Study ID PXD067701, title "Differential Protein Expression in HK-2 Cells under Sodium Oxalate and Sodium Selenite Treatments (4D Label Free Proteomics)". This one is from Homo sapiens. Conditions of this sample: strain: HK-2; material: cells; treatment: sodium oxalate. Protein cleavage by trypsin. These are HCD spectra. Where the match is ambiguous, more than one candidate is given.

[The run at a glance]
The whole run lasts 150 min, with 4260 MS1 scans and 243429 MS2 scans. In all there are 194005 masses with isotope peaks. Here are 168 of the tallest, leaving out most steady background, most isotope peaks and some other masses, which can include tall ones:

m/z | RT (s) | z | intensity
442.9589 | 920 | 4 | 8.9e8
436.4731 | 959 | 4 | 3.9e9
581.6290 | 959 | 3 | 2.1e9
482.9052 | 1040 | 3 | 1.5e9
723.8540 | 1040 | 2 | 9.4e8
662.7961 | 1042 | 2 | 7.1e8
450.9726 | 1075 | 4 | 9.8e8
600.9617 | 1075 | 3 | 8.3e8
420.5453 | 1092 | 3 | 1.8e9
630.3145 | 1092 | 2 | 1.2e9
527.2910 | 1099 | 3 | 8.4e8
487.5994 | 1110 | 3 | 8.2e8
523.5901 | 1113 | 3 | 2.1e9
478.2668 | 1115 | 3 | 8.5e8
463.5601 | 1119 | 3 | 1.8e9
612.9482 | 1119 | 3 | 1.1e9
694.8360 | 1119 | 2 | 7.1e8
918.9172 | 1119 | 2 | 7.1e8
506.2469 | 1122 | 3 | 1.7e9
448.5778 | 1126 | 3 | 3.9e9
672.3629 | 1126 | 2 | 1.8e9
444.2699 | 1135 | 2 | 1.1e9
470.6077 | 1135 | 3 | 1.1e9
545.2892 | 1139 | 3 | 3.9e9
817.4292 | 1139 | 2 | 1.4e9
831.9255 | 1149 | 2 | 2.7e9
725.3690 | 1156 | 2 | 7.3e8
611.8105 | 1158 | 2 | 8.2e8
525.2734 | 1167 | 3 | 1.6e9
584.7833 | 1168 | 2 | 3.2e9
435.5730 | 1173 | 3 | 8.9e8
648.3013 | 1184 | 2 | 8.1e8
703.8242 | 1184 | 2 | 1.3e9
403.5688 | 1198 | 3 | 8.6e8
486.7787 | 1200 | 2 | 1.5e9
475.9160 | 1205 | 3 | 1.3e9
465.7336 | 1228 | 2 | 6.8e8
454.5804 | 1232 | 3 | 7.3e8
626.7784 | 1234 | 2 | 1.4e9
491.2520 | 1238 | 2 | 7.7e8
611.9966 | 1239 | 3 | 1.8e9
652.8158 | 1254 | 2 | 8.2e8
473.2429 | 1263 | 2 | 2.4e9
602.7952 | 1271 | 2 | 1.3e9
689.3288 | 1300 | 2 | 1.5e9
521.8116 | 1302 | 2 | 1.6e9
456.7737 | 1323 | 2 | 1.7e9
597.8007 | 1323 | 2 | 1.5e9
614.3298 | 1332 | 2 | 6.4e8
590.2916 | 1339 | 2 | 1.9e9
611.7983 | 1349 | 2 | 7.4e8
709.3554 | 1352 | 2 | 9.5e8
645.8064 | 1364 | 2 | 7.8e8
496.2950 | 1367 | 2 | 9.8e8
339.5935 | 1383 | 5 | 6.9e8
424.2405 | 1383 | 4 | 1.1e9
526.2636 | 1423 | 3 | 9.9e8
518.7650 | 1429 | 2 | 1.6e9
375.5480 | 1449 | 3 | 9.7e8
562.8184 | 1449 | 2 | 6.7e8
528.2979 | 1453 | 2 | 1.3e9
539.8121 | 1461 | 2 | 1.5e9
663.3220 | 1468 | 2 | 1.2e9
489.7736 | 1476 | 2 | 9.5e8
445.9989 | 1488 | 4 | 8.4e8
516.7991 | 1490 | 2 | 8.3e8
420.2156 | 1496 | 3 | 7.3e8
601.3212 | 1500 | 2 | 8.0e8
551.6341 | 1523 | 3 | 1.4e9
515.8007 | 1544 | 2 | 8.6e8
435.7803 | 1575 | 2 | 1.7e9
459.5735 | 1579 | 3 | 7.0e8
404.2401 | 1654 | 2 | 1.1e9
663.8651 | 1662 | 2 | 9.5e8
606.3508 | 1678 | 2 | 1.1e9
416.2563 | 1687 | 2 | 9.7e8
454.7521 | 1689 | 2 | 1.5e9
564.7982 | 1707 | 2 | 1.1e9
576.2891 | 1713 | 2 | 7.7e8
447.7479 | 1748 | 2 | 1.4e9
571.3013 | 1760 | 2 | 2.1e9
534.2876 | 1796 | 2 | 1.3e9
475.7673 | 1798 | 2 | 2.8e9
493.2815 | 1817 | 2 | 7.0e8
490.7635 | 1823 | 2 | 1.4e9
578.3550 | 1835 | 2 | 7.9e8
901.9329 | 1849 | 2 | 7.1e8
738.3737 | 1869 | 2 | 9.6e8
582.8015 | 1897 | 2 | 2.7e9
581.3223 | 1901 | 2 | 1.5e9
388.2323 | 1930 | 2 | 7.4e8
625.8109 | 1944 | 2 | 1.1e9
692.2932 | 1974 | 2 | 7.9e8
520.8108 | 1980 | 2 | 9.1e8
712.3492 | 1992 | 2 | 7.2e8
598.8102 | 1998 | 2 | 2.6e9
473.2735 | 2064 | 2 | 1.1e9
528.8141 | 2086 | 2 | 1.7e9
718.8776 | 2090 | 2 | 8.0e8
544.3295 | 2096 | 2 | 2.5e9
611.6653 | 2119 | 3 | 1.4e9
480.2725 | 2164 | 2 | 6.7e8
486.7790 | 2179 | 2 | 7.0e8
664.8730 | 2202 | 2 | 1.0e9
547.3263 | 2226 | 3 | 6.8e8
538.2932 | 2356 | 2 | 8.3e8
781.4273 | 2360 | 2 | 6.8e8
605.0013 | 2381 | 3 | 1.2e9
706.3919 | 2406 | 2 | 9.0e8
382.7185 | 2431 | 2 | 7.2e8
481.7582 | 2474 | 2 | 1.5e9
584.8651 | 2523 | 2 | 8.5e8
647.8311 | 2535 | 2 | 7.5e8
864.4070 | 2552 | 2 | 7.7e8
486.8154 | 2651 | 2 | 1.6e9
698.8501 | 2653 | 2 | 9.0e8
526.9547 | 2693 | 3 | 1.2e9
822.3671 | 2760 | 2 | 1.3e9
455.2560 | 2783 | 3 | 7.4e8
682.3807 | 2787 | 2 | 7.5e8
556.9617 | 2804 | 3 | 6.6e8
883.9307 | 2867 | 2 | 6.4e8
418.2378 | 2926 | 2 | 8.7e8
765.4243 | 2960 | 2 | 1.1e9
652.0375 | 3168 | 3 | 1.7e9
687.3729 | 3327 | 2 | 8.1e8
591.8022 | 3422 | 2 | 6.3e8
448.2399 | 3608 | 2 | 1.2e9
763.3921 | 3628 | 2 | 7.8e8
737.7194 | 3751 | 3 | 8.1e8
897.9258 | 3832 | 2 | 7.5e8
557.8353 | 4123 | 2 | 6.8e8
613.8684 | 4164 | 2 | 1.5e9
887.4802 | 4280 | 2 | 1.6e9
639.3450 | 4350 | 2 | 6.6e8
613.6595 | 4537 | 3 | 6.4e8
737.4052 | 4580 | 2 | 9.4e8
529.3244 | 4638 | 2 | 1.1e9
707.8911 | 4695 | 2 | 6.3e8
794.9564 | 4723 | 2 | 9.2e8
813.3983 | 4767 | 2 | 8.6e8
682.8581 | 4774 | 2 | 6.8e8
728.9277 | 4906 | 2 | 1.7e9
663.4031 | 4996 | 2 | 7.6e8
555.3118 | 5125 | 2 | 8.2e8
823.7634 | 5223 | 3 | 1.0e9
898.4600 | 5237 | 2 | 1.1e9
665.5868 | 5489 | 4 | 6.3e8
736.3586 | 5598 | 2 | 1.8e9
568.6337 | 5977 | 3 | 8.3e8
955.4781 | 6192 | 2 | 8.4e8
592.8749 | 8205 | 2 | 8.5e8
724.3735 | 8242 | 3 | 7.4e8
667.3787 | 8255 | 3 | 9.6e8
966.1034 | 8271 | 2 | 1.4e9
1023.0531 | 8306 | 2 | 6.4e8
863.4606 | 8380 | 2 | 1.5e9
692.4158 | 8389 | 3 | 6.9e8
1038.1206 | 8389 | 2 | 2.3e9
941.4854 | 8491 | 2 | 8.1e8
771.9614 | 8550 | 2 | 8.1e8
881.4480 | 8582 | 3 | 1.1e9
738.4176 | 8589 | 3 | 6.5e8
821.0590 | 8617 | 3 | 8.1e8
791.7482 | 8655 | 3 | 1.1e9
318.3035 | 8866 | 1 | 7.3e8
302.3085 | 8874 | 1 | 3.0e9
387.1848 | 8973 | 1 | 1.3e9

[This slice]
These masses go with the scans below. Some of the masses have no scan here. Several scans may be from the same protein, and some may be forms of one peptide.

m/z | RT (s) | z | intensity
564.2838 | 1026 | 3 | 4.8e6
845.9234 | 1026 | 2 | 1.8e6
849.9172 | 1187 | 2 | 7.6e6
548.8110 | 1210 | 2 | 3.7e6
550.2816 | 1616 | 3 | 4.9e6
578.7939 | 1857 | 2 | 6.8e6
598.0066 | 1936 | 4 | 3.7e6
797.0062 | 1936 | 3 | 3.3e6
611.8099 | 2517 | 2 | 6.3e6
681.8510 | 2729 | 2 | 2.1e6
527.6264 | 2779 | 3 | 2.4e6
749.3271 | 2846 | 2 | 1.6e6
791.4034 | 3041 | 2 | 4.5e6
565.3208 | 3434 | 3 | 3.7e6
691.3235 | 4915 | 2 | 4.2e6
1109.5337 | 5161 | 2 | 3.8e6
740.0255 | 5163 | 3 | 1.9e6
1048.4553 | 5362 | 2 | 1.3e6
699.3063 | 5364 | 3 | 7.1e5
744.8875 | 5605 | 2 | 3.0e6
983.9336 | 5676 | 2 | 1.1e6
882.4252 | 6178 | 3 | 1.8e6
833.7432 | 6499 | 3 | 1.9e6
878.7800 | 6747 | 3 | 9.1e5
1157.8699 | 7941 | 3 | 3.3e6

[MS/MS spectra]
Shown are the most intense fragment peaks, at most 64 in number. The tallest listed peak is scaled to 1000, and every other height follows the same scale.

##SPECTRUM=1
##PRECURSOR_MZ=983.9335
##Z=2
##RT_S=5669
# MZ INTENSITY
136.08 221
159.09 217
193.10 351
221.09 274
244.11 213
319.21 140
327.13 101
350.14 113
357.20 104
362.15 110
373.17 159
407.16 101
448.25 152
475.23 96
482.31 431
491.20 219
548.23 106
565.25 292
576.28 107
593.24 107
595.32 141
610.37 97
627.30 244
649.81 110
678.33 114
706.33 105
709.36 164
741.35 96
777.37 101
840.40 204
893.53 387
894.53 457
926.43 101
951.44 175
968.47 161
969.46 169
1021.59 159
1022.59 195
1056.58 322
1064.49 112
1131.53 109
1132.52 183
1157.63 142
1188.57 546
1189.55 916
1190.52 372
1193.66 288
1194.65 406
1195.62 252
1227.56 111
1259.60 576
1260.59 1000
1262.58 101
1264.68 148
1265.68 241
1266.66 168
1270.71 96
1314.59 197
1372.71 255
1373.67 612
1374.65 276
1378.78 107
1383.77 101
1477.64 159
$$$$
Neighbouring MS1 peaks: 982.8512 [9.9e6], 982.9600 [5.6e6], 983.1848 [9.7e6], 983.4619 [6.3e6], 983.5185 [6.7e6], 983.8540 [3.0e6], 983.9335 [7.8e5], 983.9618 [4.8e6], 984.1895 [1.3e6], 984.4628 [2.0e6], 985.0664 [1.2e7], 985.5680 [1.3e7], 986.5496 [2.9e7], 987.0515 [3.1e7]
Likeliest peptide: DPNYYSYLEMDLQC(+57.02)R (confidence 0.65)
Protein: Plexin-B2 (PLXNB2, O15031), if the peptide is right
Interpreted peaks: 136.08 = imm Y | 1314.59 = y10 | 1477.64 = y11 | 1064.49 = y8 | 1227.56 = y9 | 576.28 = y4 | 327.13 = b3

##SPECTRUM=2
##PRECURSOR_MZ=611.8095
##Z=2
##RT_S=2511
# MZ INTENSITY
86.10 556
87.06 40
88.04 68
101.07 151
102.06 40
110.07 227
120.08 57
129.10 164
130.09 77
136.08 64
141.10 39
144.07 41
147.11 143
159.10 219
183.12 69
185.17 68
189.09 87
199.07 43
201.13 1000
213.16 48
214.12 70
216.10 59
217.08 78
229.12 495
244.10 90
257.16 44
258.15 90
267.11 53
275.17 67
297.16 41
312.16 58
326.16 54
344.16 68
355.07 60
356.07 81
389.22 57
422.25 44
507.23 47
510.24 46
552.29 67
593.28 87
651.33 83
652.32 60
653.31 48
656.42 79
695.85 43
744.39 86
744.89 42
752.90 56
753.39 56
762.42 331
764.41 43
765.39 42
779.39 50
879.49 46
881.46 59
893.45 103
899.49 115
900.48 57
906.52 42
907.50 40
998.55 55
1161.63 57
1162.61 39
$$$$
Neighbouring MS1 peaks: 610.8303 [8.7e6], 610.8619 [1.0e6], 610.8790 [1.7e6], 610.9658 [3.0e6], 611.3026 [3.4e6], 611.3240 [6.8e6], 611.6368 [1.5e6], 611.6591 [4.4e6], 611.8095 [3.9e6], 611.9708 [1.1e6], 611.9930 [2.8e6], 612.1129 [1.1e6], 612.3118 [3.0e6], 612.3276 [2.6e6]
Likeliest peptide: DTLNEDLFQK (confidence 0.95)
Protein: Heat shock 70 kDa protein 13 (HSPA13, P48723)
Interpreted peaks: 86.10 = imm L/I | 129.10 = y1-H2O | 101.07 = imm Q | 147.11 = y1 | 893.45 = y7 | 258.15 = y2-NH3 | 189.09 = a2 | 217.08 = b2 | 130.09 = y1-NH3 | 88.04 = a1 | 275.17 = y2 | 312.16 = b3-H2O | 120.08 = imm F | 779.39 = y6 | 422.25 = y3 | 257.16 = y2-H2O | 199.07 = b2-H2O | 87.06 = imm N | 102.06 = imm E

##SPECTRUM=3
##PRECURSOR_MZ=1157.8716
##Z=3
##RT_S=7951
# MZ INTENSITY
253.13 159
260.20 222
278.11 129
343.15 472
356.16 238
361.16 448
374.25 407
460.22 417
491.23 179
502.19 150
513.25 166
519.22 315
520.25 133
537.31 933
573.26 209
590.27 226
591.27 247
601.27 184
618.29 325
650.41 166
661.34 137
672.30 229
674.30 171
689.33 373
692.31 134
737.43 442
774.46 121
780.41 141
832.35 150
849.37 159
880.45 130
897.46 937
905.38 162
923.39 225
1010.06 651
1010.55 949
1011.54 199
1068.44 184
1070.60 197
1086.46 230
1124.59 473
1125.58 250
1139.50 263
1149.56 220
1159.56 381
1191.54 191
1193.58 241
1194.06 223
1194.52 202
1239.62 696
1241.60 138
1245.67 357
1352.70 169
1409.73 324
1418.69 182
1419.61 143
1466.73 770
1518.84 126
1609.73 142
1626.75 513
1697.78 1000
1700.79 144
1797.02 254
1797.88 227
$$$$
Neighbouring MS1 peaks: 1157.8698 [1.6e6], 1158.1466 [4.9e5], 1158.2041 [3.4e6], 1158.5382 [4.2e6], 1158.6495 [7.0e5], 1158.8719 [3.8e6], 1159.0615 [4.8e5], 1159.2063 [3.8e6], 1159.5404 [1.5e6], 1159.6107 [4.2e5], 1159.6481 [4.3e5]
Likeliest peptide: SSWVMTC(+57.02)AYAPSGNYVAC(+57.02)GGLDNIC(+57.02)SIYNLK (confidence 0.99)
Protein: Guanine nucleotide-binding protein G(I)/G(S)/G(T) subunit beta-1 (GNB1, P62873) (or a close relative)
Interpreted peaks: 1697.78 = y15 | 1010.55 = y8 | 897.46 = y7 | 537.31 = y4 | 1466.73 = y13 | 1239.62 = y10 | 1626.75 = y14 | 1124.59 = y9 | 343.15 = b3-H2O | 361.16 = b3 | 737.43 = y6 | 460.22 = b4 | 374.25 = y3 | 618.29 = internal PSGNYV | 1409.73 = y12 | 1139.50 = b10-H2O | 591.27 = b5 | 1193.58 = y22(2+) | 356.16 = internal PSGN | 1086.46 = b9 | 923.39 = b8 | 260.20 = y2 | 1149.56 = y21-NH3(2+) | 573.26 = b5-H2O | 1068.44 = b9-H2O | 674.30 = b6-H2O | 1352.70 = y11 | 650.41 = y5 | 905.38 = b8-H2O | 1609.73 = y14-NH3 | 692.31 = b6 | 880.45 = y7-NH3 | 278.11 = internal NY

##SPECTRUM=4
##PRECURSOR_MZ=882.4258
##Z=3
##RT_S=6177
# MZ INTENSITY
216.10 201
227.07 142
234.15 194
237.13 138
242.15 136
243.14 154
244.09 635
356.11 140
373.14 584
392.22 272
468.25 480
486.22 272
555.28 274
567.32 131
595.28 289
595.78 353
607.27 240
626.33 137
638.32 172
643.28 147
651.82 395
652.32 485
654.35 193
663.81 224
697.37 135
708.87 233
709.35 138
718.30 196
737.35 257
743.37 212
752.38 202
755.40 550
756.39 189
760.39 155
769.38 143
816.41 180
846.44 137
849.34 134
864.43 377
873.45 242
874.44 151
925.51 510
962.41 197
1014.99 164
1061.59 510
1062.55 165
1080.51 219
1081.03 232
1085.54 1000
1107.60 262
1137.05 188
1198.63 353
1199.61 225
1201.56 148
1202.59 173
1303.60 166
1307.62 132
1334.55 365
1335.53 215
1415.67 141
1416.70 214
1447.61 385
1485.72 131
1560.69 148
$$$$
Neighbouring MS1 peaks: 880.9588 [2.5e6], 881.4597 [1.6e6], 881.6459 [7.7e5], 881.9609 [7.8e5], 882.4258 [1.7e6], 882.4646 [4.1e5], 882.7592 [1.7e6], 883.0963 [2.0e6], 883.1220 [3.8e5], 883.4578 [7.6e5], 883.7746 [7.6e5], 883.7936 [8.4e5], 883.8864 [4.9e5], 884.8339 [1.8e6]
Likeliest peptide: DQELMTYSHDNIIC(+57.02)GITSVSFSK (confidence 0.99)
Protein: Guanine nucleotide-binding protein G(I)/G(S)/G(T) subunit beta-1 (GNB1, P62873)
Interpreted peaks: 1085.54 = y10 | 244.09 = b2 | 373.14 = b3 | 755.40 = y7 | 925.51 = y9 | 468.25 = y4 | 1447.61 = b12 | 1334.55 = b11 | 1198.63 = y11 | 486.22 = b4 | 1080.51 = y19(2+) | 216.10 = a2 | 718.30 = b6 | 234.15 = y2 | 654.35 = y6 | 1137.05 = y20(2+) | 1014.99 = y18(2+) | 874.44 = y16-NH3(2+) | 1560.69 = b13 | 1201.56 = y21(2+) | 227.07 = b2-NH3 | 356.11 = b3-NH3 | 567.32 = y5

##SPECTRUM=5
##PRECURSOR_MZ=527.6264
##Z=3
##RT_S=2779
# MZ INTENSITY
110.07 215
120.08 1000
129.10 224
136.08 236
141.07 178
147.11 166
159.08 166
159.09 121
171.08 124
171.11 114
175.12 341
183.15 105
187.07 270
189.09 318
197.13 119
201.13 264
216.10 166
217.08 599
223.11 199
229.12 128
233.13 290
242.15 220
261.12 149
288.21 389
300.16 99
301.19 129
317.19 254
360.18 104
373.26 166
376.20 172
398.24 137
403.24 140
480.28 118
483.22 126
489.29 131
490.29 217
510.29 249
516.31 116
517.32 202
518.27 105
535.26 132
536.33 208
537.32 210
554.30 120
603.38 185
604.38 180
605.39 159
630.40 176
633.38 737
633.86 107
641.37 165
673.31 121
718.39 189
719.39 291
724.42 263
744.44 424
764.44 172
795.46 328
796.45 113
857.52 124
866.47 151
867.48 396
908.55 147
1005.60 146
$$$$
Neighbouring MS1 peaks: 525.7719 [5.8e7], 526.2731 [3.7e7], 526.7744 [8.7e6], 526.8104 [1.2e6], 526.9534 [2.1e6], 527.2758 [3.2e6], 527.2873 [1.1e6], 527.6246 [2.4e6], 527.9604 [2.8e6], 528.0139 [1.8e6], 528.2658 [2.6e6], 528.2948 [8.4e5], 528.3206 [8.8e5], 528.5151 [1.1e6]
Likeliest peptide: ESSQLQIAGLEHLR (confidence 0.99)
Protein: Golgin subfamily B member 1 (GOLGB1, Q14789)
Interpreted peaks: 217.08 = b2 | 288.21 = y2 | 175.12 = y1 | 795.46 = y7 | 189.09 = a2 | 724.42 = y6 | 510.29 = y9-NH3(2+) | 242.15 = internal IAG | 110.07 = imm H | 908.55 = y8 | 398.24 = y7(2+) | 673.31 = b6 | 554.30 = y4 | 300.16 = internal GLE

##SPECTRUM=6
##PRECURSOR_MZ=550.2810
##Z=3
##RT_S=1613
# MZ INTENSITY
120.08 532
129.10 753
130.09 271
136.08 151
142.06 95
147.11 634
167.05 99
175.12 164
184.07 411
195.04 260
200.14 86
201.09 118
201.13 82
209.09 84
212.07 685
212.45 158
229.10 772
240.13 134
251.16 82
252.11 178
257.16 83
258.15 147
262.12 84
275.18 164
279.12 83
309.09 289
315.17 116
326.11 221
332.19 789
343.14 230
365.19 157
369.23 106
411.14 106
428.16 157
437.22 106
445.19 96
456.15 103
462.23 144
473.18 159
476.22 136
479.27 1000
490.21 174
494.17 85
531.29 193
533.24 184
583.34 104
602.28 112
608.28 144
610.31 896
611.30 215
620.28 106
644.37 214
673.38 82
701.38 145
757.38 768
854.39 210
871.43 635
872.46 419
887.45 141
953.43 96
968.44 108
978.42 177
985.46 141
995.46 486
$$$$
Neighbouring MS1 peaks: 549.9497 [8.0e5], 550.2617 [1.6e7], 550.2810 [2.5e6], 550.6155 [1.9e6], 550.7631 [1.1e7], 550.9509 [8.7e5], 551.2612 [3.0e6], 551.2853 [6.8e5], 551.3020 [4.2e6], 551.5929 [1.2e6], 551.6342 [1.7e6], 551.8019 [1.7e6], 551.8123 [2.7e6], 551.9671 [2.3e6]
Likeliest peptide: HNIQDEDTIHIWK (confidence 0.90)
Protein: Plexin-B2 (PLXNB2, O15031)
Interpreted peaks: 129.10 = y1-H2O | 147.11 = y1 | 130.09 = y1-NH3 | 252.11 = b2 | 365.19 = b3 | 608.28 = b5 | 476.22 = b4-NH3 | 602.28 = b10(2+) | 583.34 = y4

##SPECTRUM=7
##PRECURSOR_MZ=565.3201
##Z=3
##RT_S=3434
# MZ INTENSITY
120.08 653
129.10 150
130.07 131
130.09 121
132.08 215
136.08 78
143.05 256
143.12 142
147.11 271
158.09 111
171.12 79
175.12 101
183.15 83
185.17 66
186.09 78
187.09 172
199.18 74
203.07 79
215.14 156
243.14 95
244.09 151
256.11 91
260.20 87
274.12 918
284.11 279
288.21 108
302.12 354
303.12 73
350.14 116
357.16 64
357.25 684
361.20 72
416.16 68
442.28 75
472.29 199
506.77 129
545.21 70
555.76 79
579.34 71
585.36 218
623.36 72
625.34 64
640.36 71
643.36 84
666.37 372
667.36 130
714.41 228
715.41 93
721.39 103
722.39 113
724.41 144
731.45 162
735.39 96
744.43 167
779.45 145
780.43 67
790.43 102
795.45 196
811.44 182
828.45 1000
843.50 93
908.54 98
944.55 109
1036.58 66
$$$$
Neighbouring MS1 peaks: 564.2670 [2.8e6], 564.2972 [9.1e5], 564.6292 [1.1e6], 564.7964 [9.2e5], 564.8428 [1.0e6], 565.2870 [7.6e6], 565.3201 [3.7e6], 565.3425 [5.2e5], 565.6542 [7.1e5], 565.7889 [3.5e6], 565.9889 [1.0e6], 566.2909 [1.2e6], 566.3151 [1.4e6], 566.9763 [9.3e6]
Against scan 5, this peptide measures about 113.08 Da heavier. Shared peaks include scan 5's y1, y2, y6, y7 and y8.
Likeliest peptide: LESSQLQIAGLEHLR (confidence 0.90)
Protein: Golgin subfamily B member 1 (GOLGB1, Q14789)
Interpreted peaks: 795.45 = y7 | 215.14 = a2 | 724.41 = y6 | 158.09 = y1-NH3 | 288.21 = y2 | 175.12 = y1 | 908.54 = y8 | 243.14 = b2 | 1036.58 = y9

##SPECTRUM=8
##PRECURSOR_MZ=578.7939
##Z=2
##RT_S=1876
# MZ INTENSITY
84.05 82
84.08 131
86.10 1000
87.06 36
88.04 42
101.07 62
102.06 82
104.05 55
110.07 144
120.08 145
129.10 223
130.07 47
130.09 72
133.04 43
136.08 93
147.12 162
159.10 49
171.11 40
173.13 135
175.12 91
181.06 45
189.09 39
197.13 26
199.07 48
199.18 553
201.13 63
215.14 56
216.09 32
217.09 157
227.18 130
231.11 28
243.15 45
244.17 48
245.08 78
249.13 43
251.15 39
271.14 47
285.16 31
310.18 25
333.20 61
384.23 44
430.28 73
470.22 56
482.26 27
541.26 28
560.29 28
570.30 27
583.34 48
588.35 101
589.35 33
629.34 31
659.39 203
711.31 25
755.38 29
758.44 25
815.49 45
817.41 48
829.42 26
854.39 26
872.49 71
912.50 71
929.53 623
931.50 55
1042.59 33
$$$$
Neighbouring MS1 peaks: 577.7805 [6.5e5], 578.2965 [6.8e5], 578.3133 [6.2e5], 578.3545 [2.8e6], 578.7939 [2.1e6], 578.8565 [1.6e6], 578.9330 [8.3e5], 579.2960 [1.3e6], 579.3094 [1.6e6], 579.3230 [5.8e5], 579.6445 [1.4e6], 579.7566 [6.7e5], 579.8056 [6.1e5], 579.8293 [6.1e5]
Likeliest peptide: DEDTIHIWK (confidence 0.40)
Protein: Plexin-B2 (PLXNB2, O15031), if the peptide is right
Interpreted peaks: 86.10 = imm L/I | 129.10 = y1-H2O | 147.12 = y1 | 217.09 = a2 | 110.07 = imm H | 84.08 = imm K-NH3 | 102.06 = imm E | 84.05 = imm E-H2O | 245.08 = b2 | 130.09 = y1-NH3 | 912.50 = y7 | 333.20 = y2 | 159.10 = imm W | 583.34 = y4 | 88.04 = a1 | 711.31 = b6

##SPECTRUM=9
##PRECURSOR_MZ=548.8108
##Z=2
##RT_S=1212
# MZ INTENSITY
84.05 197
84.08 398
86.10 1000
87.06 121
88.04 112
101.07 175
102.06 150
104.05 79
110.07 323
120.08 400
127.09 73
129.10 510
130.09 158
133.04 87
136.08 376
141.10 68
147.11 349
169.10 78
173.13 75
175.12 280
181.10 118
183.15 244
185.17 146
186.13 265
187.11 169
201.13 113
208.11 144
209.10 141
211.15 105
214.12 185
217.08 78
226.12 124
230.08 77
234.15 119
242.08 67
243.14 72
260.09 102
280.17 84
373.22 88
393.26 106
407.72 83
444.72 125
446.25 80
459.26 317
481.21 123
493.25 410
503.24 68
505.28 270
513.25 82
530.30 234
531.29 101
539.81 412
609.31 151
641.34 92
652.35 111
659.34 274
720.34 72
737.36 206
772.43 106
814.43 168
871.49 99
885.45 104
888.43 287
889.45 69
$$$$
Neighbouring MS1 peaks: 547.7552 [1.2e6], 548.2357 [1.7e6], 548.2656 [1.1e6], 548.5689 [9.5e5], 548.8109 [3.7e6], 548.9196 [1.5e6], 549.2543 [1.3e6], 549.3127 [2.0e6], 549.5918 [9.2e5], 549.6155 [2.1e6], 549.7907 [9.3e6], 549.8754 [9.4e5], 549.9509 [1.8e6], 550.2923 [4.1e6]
Likeliest peptide: QPVIEAPGASK (confidence 0.99)
Protein: Death-inducer obliterator 1 (DIDO1, Q9BTC0)
Interpreted peaks: 86.10 = imm L/I | 129.10 = y1-H2O | 539.81 = precursor-H2O(2+) | 84.08 = imm K-NH3 | 147.11 = y1 | 459.26 = y5 | 659.34 = y7 | 530.30 = y6 | 84.05 = imm E-H2O | 101.07 = a1 | 130.09 = y1-NH3 | 102.06 = imm E | 208.11 = b2-H2O | 226.12 = b2 | 234.15 = y2 | 772.43 = y8 | 871.49 = y9 | 641.34 = y7-H2O

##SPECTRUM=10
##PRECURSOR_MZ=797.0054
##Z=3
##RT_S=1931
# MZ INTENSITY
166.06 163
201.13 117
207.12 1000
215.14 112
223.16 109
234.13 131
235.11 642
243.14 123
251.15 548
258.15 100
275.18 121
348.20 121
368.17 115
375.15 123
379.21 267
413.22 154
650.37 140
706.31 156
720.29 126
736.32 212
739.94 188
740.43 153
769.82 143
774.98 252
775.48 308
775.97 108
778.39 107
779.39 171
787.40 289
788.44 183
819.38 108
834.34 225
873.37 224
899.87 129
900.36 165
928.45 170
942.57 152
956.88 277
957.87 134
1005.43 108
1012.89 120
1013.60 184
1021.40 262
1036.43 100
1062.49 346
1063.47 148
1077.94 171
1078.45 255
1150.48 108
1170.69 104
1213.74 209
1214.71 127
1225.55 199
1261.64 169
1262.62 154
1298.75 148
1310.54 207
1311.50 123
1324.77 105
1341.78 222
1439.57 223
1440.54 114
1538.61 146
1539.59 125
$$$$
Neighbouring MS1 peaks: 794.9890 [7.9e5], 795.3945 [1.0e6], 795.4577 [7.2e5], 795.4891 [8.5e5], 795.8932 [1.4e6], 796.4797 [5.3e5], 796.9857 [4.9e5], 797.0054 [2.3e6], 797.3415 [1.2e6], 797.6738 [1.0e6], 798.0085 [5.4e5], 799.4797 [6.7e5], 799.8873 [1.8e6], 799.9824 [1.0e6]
Likeliest peptide: SFLENMEVEC(+57.02)NYHC(+57.02)YHEK (confidence 0.99)
Protein: Cytochrome c oxidase assembly factor 7 (COA7, Q96BR5)
Interpreted peaks: 207.12 = a2 | 235.11 = b2 | 956.88 = y14(2+) | 1021.40 = y15(2+) | 1078.45 = y16(2+)+i | 834.34 = y12(2+) | 873.37 = y6 | 1439.57 = y10 | 736.32 = y5 | 1310.54 = y9 | 1077.94 = y16(2+) | 413.22 = y3 | 1538.61 = y11 | 769.82 = y11(2+) | 899.87 = y13(2+) | 720.29 = y10(2+) | 348.20 = b3 | 1012.89 = y15-NH3(2+) | 1150.48 = y8 | 1036.43 = y7 | 258.15 = y2-H2O

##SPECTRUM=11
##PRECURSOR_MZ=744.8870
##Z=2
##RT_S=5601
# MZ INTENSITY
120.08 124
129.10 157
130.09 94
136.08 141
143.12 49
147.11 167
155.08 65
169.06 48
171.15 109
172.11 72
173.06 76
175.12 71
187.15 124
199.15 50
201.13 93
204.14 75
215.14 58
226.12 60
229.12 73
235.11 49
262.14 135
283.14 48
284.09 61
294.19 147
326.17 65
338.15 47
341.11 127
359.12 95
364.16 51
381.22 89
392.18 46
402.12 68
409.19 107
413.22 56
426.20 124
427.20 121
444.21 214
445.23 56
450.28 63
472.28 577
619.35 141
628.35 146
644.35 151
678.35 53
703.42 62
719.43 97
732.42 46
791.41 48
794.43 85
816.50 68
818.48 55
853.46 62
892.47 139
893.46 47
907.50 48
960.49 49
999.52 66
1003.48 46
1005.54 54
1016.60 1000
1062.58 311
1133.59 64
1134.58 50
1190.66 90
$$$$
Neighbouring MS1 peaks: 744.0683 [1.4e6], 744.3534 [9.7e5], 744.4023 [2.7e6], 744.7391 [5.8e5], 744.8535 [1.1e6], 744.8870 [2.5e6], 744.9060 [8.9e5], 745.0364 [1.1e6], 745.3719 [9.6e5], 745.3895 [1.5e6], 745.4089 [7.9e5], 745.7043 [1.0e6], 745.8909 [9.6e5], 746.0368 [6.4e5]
Likeliest peptide: SGGPGAGLC(+57.02)LFPLDK (confidence 0.99)
Protein: Plexin-B2 (PLXNB2, O15031)
Interpreted peaks: 472.28 = y4 | 1062.58 = y9 | 147.11 = y1 | 129.10 = y1-H2O | 644.35 = y12(2+) | 619.35 = y5 | 892.47 = y7 | 262.14 = y2 | 120.08 = imm F | 427.20 = b6 | 409.19 = b6-H2O | 130.09 = y1-NH3 | 326.17 = internal PLD | 226.12 = internal PGA | 338.15 = b5-H2O

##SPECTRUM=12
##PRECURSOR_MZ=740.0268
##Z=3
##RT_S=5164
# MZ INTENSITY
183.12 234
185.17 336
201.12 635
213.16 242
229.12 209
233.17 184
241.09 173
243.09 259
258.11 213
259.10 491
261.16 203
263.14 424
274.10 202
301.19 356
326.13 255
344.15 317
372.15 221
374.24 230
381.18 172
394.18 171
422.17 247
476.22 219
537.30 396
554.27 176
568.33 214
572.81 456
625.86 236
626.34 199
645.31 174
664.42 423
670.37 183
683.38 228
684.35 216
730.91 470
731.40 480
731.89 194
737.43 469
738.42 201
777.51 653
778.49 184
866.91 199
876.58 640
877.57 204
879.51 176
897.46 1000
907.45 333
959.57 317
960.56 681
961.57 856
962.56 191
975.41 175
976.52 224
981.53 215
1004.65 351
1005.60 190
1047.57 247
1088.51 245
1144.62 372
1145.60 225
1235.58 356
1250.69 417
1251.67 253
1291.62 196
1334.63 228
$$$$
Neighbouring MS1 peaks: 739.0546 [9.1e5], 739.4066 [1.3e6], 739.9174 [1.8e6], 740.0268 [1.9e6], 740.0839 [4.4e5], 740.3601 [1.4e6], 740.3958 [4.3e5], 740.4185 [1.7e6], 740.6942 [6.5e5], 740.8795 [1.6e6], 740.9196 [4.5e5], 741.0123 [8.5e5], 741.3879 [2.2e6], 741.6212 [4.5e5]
Against scan 3, the neutral mass is about 1253.53 Da lighter. The peaks in common include that scan's y3, y4, y6 and y7.
Likeliest peptide: SGNYVAC(+57.02)GGLDNIC(+57.02)SIYNLK (confidence 0.90)
Protein: Guanine nucleotide-binding protein G(I)/G(S)/G(T) subunit beta-1 (GNB1, P62873) (or a close relative)
Interpreted peaks: 897.46 = y7 | 259.10 = b3 | 737.43 = y6 | 537.30 = y4 | 422.17 = b4 | 374.24 = y3 | 394.18 = a4

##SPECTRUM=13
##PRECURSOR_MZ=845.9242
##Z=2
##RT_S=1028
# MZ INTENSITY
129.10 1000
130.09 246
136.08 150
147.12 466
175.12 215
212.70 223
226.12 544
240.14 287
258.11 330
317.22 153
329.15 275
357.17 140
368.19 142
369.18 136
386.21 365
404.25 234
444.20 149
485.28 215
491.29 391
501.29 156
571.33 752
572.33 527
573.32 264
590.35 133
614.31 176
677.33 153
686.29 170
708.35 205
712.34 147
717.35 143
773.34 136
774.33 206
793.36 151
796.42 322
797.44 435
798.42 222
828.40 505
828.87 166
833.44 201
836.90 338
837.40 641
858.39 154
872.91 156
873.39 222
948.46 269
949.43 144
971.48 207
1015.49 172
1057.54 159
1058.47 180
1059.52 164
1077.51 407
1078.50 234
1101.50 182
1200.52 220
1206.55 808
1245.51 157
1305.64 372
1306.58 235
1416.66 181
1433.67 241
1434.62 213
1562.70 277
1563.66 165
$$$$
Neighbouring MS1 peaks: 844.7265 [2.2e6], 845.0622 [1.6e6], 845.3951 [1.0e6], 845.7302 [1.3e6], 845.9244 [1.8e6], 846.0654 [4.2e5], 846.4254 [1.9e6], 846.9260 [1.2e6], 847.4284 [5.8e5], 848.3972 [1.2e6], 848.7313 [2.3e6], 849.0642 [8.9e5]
Likeliest peptide: KEQVEEDNEVSSGLK (confidence 0.99)
Protein: Golgin subfamily B member 1 (GOLGB1, Q14789)
Interpreted peaks: 129.10 = y1-H2O | 1206.55 = y11 | 837.40 = precursor-NH3(2+) | 147.12 = y1 | 1077.51 = y10 | 491.29 = y5 | 1305.64 = y12 | 386.21 = b3 | 836.90 = precursor-H2O(2+) | 258.11 = internal EQ | 240.14 = b2-H2O | 1562.70 = y14 | 948.46 = y9 | 573.32 = y6-NH3 | 130.09 = y1-NH3 | 1433.67 = y13 | 404.25 = y4 | 1200.52 = b10 | 485.28 = b4 | 708.35 = y13-H2O(2+) | 833.44 = y8 | 1416.66 = y13-NH3 | 614.31 = b5 | 1059.52 = y10-H2O | 858.39 = b7 | 317.22 = y3 | 717.35 = y13(2+) | 368.19 = b3-H2O | 369.18 = b3-NH3 | 773.34 = y14-NH3(2+) | 590.35 = y6

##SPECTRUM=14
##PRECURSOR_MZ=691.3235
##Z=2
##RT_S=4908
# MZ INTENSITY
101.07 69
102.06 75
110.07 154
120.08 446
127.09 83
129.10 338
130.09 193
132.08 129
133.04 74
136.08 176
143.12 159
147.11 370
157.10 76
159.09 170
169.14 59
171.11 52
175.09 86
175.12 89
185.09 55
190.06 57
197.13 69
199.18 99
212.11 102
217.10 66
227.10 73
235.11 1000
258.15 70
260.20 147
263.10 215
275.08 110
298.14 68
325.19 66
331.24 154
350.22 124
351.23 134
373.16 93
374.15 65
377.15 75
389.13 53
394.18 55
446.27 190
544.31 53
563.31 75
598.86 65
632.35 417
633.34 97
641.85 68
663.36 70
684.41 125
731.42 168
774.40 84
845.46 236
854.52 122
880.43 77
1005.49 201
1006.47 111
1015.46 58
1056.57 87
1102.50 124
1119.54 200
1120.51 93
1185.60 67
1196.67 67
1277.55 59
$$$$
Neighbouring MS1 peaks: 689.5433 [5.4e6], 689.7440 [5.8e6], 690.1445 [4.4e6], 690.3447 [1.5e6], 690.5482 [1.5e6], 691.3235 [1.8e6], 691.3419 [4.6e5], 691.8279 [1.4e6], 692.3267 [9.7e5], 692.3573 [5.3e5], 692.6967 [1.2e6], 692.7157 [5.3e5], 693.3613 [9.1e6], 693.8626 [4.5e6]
Likeliest peptide: DFNC(+57.02)NVWDALK (confidence 0.99)
Protein: Guanine nucleotide-binding protein G(I)/G(S)/G(T) subunit beta-1 (GNB1, P62873)
Interpreted peaks: 235.11 = a2 | 120.08 = imm F | 632.35 = y5 | 147.11 = y1 | 129.10 = y1-H2O | 845.46 = y7 | 263.10 = b2 | 1005.49 = y8 | 1119.54 = y9 | 130.09 = y1-NH3 | 446.27 = y4 | 159.09 = imm W | 731.42 = y6 | 331.24 = y3 | 260.20 = y2 | 1102.50 = y9-NH3 | 275.08 = internal NC(+57.02) | 377.15 = b3 | 133.04 = imm C(cam) | 374.15 = internal C(+57.02)NV

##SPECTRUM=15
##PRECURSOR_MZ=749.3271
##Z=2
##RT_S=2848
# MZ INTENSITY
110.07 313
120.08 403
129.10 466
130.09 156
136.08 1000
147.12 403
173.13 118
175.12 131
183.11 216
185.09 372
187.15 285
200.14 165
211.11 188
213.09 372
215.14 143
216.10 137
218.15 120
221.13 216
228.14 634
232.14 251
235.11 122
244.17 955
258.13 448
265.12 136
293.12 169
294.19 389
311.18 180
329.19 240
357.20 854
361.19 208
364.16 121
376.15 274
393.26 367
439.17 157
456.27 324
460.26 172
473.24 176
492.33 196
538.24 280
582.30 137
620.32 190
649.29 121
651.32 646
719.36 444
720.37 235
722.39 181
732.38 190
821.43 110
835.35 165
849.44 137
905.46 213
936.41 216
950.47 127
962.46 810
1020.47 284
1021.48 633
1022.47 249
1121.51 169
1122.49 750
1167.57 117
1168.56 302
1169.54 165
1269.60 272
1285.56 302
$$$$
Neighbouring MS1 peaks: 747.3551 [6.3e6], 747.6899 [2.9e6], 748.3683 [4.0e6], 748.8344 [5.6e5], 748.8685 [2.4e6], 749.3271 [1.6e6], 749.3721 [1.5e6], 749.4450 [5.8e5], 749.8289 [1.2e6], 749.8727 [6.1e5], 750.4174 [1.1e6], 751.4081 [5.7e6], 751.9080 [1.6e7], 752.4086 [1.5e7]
Likeliest peptide: DPYC(+57.02)GWC(+57.02)VVEGR (confidence 0.99)
Protein: Plexin-B2 (PLXNB2, O15031)
Interpreted peaks: 136.08 = imm Y | 962.46 = y8 | 1122.49 = y9 | 719.36 = y6 | 185.09 = a2 | 213.09 = b2 | 1285.56 = y10 | 376.15 = b3 | 232.14 = y2 | 361.19 = y3 | 460.26 = y4 | 175.12 = y1

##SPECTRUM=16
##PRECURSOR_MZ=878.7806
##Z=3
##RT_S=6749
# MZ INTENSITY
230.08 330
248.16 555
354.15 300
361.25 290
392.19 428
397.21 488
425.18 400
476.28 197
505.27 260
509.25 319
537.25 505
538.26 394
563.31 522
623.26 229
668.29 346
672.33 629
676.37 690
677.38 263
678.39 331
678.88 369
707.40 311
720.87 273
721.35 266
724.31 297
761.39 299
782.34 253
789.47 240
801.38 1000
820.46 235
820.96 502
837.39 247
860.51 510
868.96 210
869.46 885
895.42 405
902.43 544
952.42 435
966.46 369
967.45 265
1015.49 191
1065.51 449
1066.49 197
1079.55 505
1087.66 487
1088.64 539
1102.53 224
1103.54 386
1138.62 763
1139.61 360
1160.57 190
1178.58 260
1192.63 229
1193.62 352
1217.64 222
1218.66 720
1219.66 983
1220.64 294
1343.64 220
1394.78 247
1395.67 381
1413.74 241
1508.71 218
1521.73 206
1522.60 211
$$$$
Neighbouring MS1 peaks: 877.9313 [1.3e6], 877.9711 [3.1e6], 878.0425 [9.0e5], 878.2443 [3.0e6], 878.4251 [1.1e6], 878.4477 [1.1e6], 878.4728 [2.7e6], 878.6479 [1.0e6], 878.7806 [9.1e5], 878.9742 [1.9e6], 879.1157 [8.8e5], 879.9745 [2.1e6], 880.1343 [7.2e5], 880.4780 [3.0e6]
Likeliest peptide: TPIIGSC(+57.02)GTQEQALLIDLTSNSC(+57.02)R (confidence 0.90)
Protein: Golgin subfamily B member 1 (GOLGB1, Q14789)
Interpreted peaks: 1065.51 = y9 | 952.42 = y8 | 354.15 = y6-NH3(2+) | 724.31 = y6 | 1178.58 = y10 | 837.39 = y7 | 623.26 = y5 | 1343.64 = b13 | 1015.49 = b10 | 1160.57 = y10-H2O

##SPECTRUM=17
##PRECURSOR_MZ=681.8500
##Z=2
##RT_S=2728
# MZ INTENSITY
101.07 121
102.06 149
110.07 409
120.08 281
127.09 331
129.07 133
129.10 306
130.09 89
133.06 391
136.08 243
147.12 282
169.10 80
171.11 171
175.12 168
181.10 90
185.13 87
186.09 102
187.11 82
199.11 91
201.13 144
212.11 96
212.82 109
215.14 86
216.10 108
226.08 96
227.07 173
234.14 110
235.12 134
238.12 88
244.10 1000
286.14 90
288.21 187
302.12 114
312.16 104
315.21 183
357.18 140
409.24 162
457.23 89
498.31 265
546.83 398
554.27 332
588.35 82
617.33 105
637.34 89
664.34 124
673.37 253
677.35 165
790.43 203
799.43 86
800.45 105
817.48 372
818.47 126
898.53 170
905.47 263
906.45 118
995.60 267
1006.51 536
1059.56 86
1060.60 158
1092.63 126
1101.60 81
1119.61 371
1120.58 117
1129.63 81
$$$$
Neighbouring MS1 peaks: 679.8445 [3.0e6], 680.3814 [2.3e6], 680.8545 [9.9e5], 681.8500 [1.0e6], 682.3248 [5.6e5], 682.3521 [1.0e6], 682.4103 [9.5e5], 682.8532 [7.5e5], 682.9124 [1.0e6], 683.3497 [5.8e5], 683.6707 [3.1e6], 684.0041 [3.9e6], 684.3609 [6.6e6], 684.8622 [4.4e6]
Likeliest peptide: DQLTDLSNSLEK (confidence 0.99)
Protein: Golgin subfamily B member 1 (GOLGB1, Q14789)
Interpreted peaks: 244.10 = b2 | 1006.51 = y9 | 1119.61 = y10 | 129.10 = y1-H2O | 147.12 = y1 | 905.47 = y8 | 790.43 = y7 | 227.07 = b2-NH3 | 677.35 = y6 | 102.06 = imm E | 357.18 = b3 | 101.07 = imm Q | 216.10 = a2 | 226.08 = b2-H2O | 130.09 = y1-NH3 | 1101.60 = y10-H2O

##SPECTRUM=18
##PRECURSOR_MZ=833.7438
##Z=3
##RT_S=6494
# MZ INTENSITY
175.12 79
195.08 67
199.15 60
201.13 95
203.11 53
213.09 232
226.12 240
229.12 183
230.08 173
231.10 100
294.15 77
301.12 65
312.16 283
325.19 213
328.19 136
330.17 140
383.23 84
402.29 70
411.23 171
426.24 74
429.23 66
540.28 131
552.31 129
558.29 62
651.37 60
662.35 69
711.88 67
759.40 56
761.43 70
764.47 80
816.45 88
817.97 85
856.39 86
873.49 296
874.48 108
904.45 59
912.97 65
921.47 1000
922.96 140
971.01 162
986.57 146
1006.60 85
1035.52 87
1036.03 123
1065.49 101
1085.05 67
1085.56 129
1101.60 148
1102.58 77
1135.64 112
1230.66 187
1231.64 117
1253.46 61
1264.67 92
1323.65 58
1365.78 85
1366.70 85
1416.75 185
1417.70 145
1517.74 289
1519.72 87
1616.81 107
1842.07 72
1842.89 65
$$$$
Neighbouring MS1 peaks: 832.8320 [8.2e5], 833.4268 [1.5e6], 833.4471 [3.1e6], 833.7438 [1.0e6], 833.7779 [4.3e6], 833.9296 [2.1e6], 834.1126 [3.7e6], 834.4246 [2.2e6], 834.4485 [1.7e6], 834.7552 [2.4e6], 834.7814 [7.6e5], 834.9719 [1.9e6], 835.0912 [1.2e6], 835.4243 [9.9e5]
Likeliest peptide: LSGLANVVLHELSGDDDTDQNMR (confidence 0.60)
Protein: Golgin subfamily B member 1 (GOLGB1, Q14789), if the peptide is right
Interpreted peaks: 986.57 = b10-H2O | 201.13 = b2 | 175.12 = y1 | 1253.46 = y11

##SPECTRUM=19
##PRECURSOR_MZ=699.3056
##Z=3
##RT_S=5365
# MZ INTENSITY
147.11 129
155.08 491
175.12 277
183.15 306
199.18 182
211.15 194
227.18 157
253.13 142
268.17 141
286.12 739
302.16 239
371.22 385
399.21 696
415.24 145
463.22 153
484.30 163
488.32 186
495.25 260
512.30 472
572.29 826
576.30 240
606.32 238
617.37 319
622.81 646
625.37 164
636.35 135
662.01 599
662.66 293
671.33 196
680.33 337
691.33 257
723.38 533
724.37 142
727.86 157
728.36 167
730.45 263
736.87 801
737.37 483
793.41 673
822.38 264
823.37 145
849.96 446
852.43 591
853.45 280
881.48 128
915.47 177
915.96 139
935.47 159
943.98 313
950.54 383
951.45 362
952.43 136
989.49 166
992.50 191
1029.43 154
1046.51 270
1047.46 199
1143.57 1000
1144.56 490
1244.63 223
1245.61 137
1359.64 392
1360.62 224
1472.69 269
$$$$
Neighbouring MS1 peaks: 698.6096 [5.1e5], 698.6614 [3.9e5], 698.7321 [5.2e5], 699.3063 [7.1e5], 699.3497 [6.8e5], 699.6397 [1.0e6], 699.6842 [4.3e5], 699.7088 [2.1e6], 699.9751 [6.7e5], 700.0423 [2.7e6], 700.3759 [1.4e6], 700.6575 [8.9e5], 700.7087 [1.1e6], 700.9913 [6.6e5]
Likeliest peptide: EDPNYYSYLEMDLQC(+57.02)R (confidence 0.90)
Protein: Plexin-B2 (PLXNB2, O15031)
Interpreted peaks: 175.12 = y1 | 691.33 = y5 | 576.30 = y4 | 1047.46 = y8-NH3 | 463.22 = y3
Probably co-isolated: IPGMLIIDTPGHESFSNLR (3+), giving 211.15 = b2 | 268.17 = b3 | 625.37 = b6 | 723.38 = y6 | 989.49 = y8

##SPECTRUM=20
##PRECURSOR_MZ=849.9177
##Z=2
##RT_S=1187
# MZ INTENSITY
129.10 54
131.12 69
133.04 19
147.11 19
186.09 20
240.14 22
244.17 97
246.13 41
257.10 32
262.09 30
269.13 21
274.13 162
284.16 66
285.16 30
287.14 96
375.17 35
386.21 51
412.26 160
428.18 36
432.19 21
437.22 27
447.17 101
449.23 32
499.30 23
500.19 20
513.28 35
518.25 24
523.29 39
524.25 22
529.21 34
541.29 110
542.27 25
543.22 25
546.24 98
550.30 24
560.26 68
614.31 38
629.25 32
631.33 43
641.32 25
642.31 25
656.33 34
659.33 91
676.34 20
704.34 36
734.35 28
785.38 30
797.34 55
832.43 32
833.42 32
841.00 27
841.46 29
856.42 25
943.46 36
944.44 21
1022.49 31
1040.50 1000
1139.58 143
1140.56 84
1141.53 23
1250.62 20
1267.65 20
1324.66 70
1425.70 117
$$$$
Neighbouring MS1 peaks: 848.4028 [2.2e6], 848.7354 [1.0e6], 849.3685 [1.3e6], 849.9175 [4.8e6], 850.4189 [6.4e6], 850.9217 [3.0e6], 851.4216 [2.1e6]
Likeliest peptide: IC(+57.02)TGQVPSAEDEPAPK (confidence 0.99)
Protein: Death-inducer obliterator 1 (DIDO1, Q9BTC0)
Interpreted peaks: 1040.50 = y10 | 274.13 = b2 | 412.26 = y4 | 1139.58 = y11 | 1425.70 = y14 | 447.17 = internal C(+57.02)TGQ | 244.17 = y2 | 287.14 = internal TGQ | 659.33 = b6 | 1324.66 = y13 | 560.26 = b5 | 284.16 = internal VPS | 129.10 = y1-H2O | 386.21 = internal TGQV | 631.33 = a6 | 246.13 = a2 | 523.29 = y5-H2O | 943.46 = y9 | 375.17 = b3 | 656.33 = y6 | 629.25 = internal PSAEDE | 1022.49 = y10-H2O | 285.16 = internal GQV | 262.09 = internal C(+57.02)T | 785.38 = y7 | 641.32 = b6-H2O | 642.31 = b6-NH3 | 543.22 = b5-NH3 | 856.42 = y8 | 269.13 = internal TGQ-H2O | 432.19 = b4 | 186.09 = internal GQ | 1250.62 = y12-NH3 | 147.11 = y1 | 133.04 = imm C(cam)

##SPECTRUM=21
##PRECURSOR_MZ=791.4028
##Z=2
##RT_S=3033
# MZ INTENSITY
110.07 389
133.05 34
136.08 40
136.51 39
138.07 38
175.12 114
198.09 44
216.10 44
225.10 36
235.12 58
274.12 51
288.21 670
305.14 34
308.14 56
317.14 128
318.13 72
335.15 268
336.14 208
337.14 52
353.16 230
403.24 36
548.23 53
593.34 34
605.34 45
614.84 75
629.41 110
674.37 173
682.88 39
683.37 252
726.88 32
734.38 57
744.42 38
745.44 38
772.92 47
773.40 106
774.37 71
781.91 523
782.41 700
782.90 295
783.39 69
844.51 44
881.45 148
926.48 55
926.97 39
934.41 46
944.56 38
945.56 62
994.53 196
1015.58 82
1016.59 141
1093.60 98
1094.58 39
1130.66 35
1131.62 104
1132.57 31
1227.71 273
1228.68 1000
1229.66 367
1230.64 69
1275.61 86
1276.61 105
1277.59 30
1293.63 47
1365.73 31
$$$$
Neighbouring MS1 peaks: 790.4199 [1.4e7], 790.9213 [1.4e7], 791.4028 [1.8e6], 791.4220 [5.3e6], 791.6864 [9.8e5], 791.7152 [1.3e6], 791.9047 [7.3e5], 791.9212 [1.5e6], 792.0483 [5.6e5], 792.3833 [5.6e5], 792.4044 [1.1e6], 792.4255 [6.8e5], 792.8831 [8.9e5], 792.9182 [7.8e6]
Likeliest peptide: SGESQVLFETEISR (confidence 0.90)
Protein: Heat shock 70 kDa protein 13 (HSPA13, P48723)
Interpreted peaks: 994.53 = y8 | 881.45 = y7 | 175.12 = y1 | 1093.60 = y9

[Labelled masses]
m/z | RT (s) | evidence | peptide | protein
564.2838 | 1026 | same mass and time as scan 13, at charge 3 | KEQVEEDNEVSSGLK | GOLGB1
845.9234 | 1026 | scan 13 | KEQVEEDNEVSSGLK | GOLGB1
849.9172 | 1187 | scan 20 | IC(+57.02)TGQVPSAEDEPAPK | DIDO1
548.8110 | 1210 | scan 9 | QPVIEAPGASK | DIDO1
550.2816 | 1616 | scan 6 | HNIQDEDTIHIWK | PLXNB2
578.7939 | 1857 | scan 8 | DEDTIHIWK (only a guess) | PLXNB2, if the peptide is right
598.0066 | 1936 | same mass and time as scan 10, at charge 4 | SFLENMEVEC(+57.02)NYHC(+57.02)YHEK | COA7
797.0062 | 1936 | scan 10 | SFLENMEVEC(+57.02)NYHC(+57.02)YHEK | COA7
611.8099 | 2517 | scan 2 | DTLNEDLFQK | HSPA13
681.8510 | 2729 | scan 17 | DQLTDLSNSLEK | GOLGB1
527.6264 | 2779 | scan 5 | ESSQLQIAGLEHLR | GOLGB1
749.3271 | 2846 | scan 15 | DPYC(+57.02)GWC(+57.02)VVEGR | PLXNB2
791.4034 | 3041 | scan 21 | SGESQVLFETEISR | HSPA13
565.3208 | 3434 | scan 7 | LESSQLQIAGLEHLR | GOLGB1
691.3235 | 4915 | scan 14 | DFNC(+57.02)NVWDALK | GNB1
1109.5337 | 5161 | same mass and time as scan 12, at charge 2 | SGNYVAC(+57.02)GGLDNIC(+57.02)SIYNLK | GNB1 (or a close relative)
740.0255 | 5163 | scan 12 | SGNYVAC(+57.02)GGLDNIC(+57.02)SIYNLK | GNB1 (or a close relative)
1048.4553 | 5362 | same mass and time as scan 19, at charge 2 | EDPNYYSYLEMDLQC(+57.02)R | PLXNB2
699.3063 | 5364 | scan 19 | EDPNYYSYLEMDLQC(+57.02)R | PLXNB2
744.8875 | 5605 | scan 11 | SGGPGAGLC(+57.02)LFPLDK | PLXNB2
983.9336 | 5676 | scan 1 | DPNYYSYLEMDLQC(+57.02)R (uncertain) | PLXNB2, if the peptide is right
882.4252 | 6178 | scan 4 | DQELMTYSHDNIIC(+57.02)GITSVSFSK | GNB1
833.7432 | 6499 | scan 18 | LSGLANVVLHELSGDDDTDQNMR (uncertain) | GOLGB1, if the peptide is right
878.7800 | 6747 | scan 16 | TPIIGSC(+57.02)GTQEQALLIDLTSNSC(+57.02)R | GOLGB1
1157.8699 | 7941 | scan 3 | SSWVMTC(+57.02)AYAPSGNYVAC(+57.02)GGLDNIC(+57.02)SIYNLK | GNB1 (or a close relative)

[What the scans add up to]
- Scans 2 and 21: 2 peptides of Heat shock 70 kDa protein 13 (HSPA13, P48723). These scans cover residues 354-367 and 371-380 of its 471 residues.
- Scans 3, 4, 12 and 14: 4 peptides of Guanine nucleotide-binding protein G(I)/G(S)/G(T) subunit beta-1 (GNB1, P62873). These scans cover residues 97-127, 258-280 and 291-301 of its 340 residues. 2 of the peptides could also come from a close relative.
- Scans 5, 7, 13, 16 and 17: 5 peptides of Golgin subfamily B member 1 (GOLGB1, Q14789). These scans cover residues 946-960, 1374-1388, 2319-2330 and 3191-3214 of its 3259 residues. Scan 18 may belong here too.
- Scans 6, 11, 15 and 19: 4 peptides of Plexin-B2 (PLXNB2, O15031). These scans cover residues 252-267, 304-318, 483-494 and 1668-1680 of its 1838 residues. Scans 1 and 8 may belong here too.
- Scans 9 and 20: 2 peptides of Death-inducer obliterator 1 (DIDO1, Q9BTC0). These scans cover residues 386-396 and 855-870 of its 2240 residues.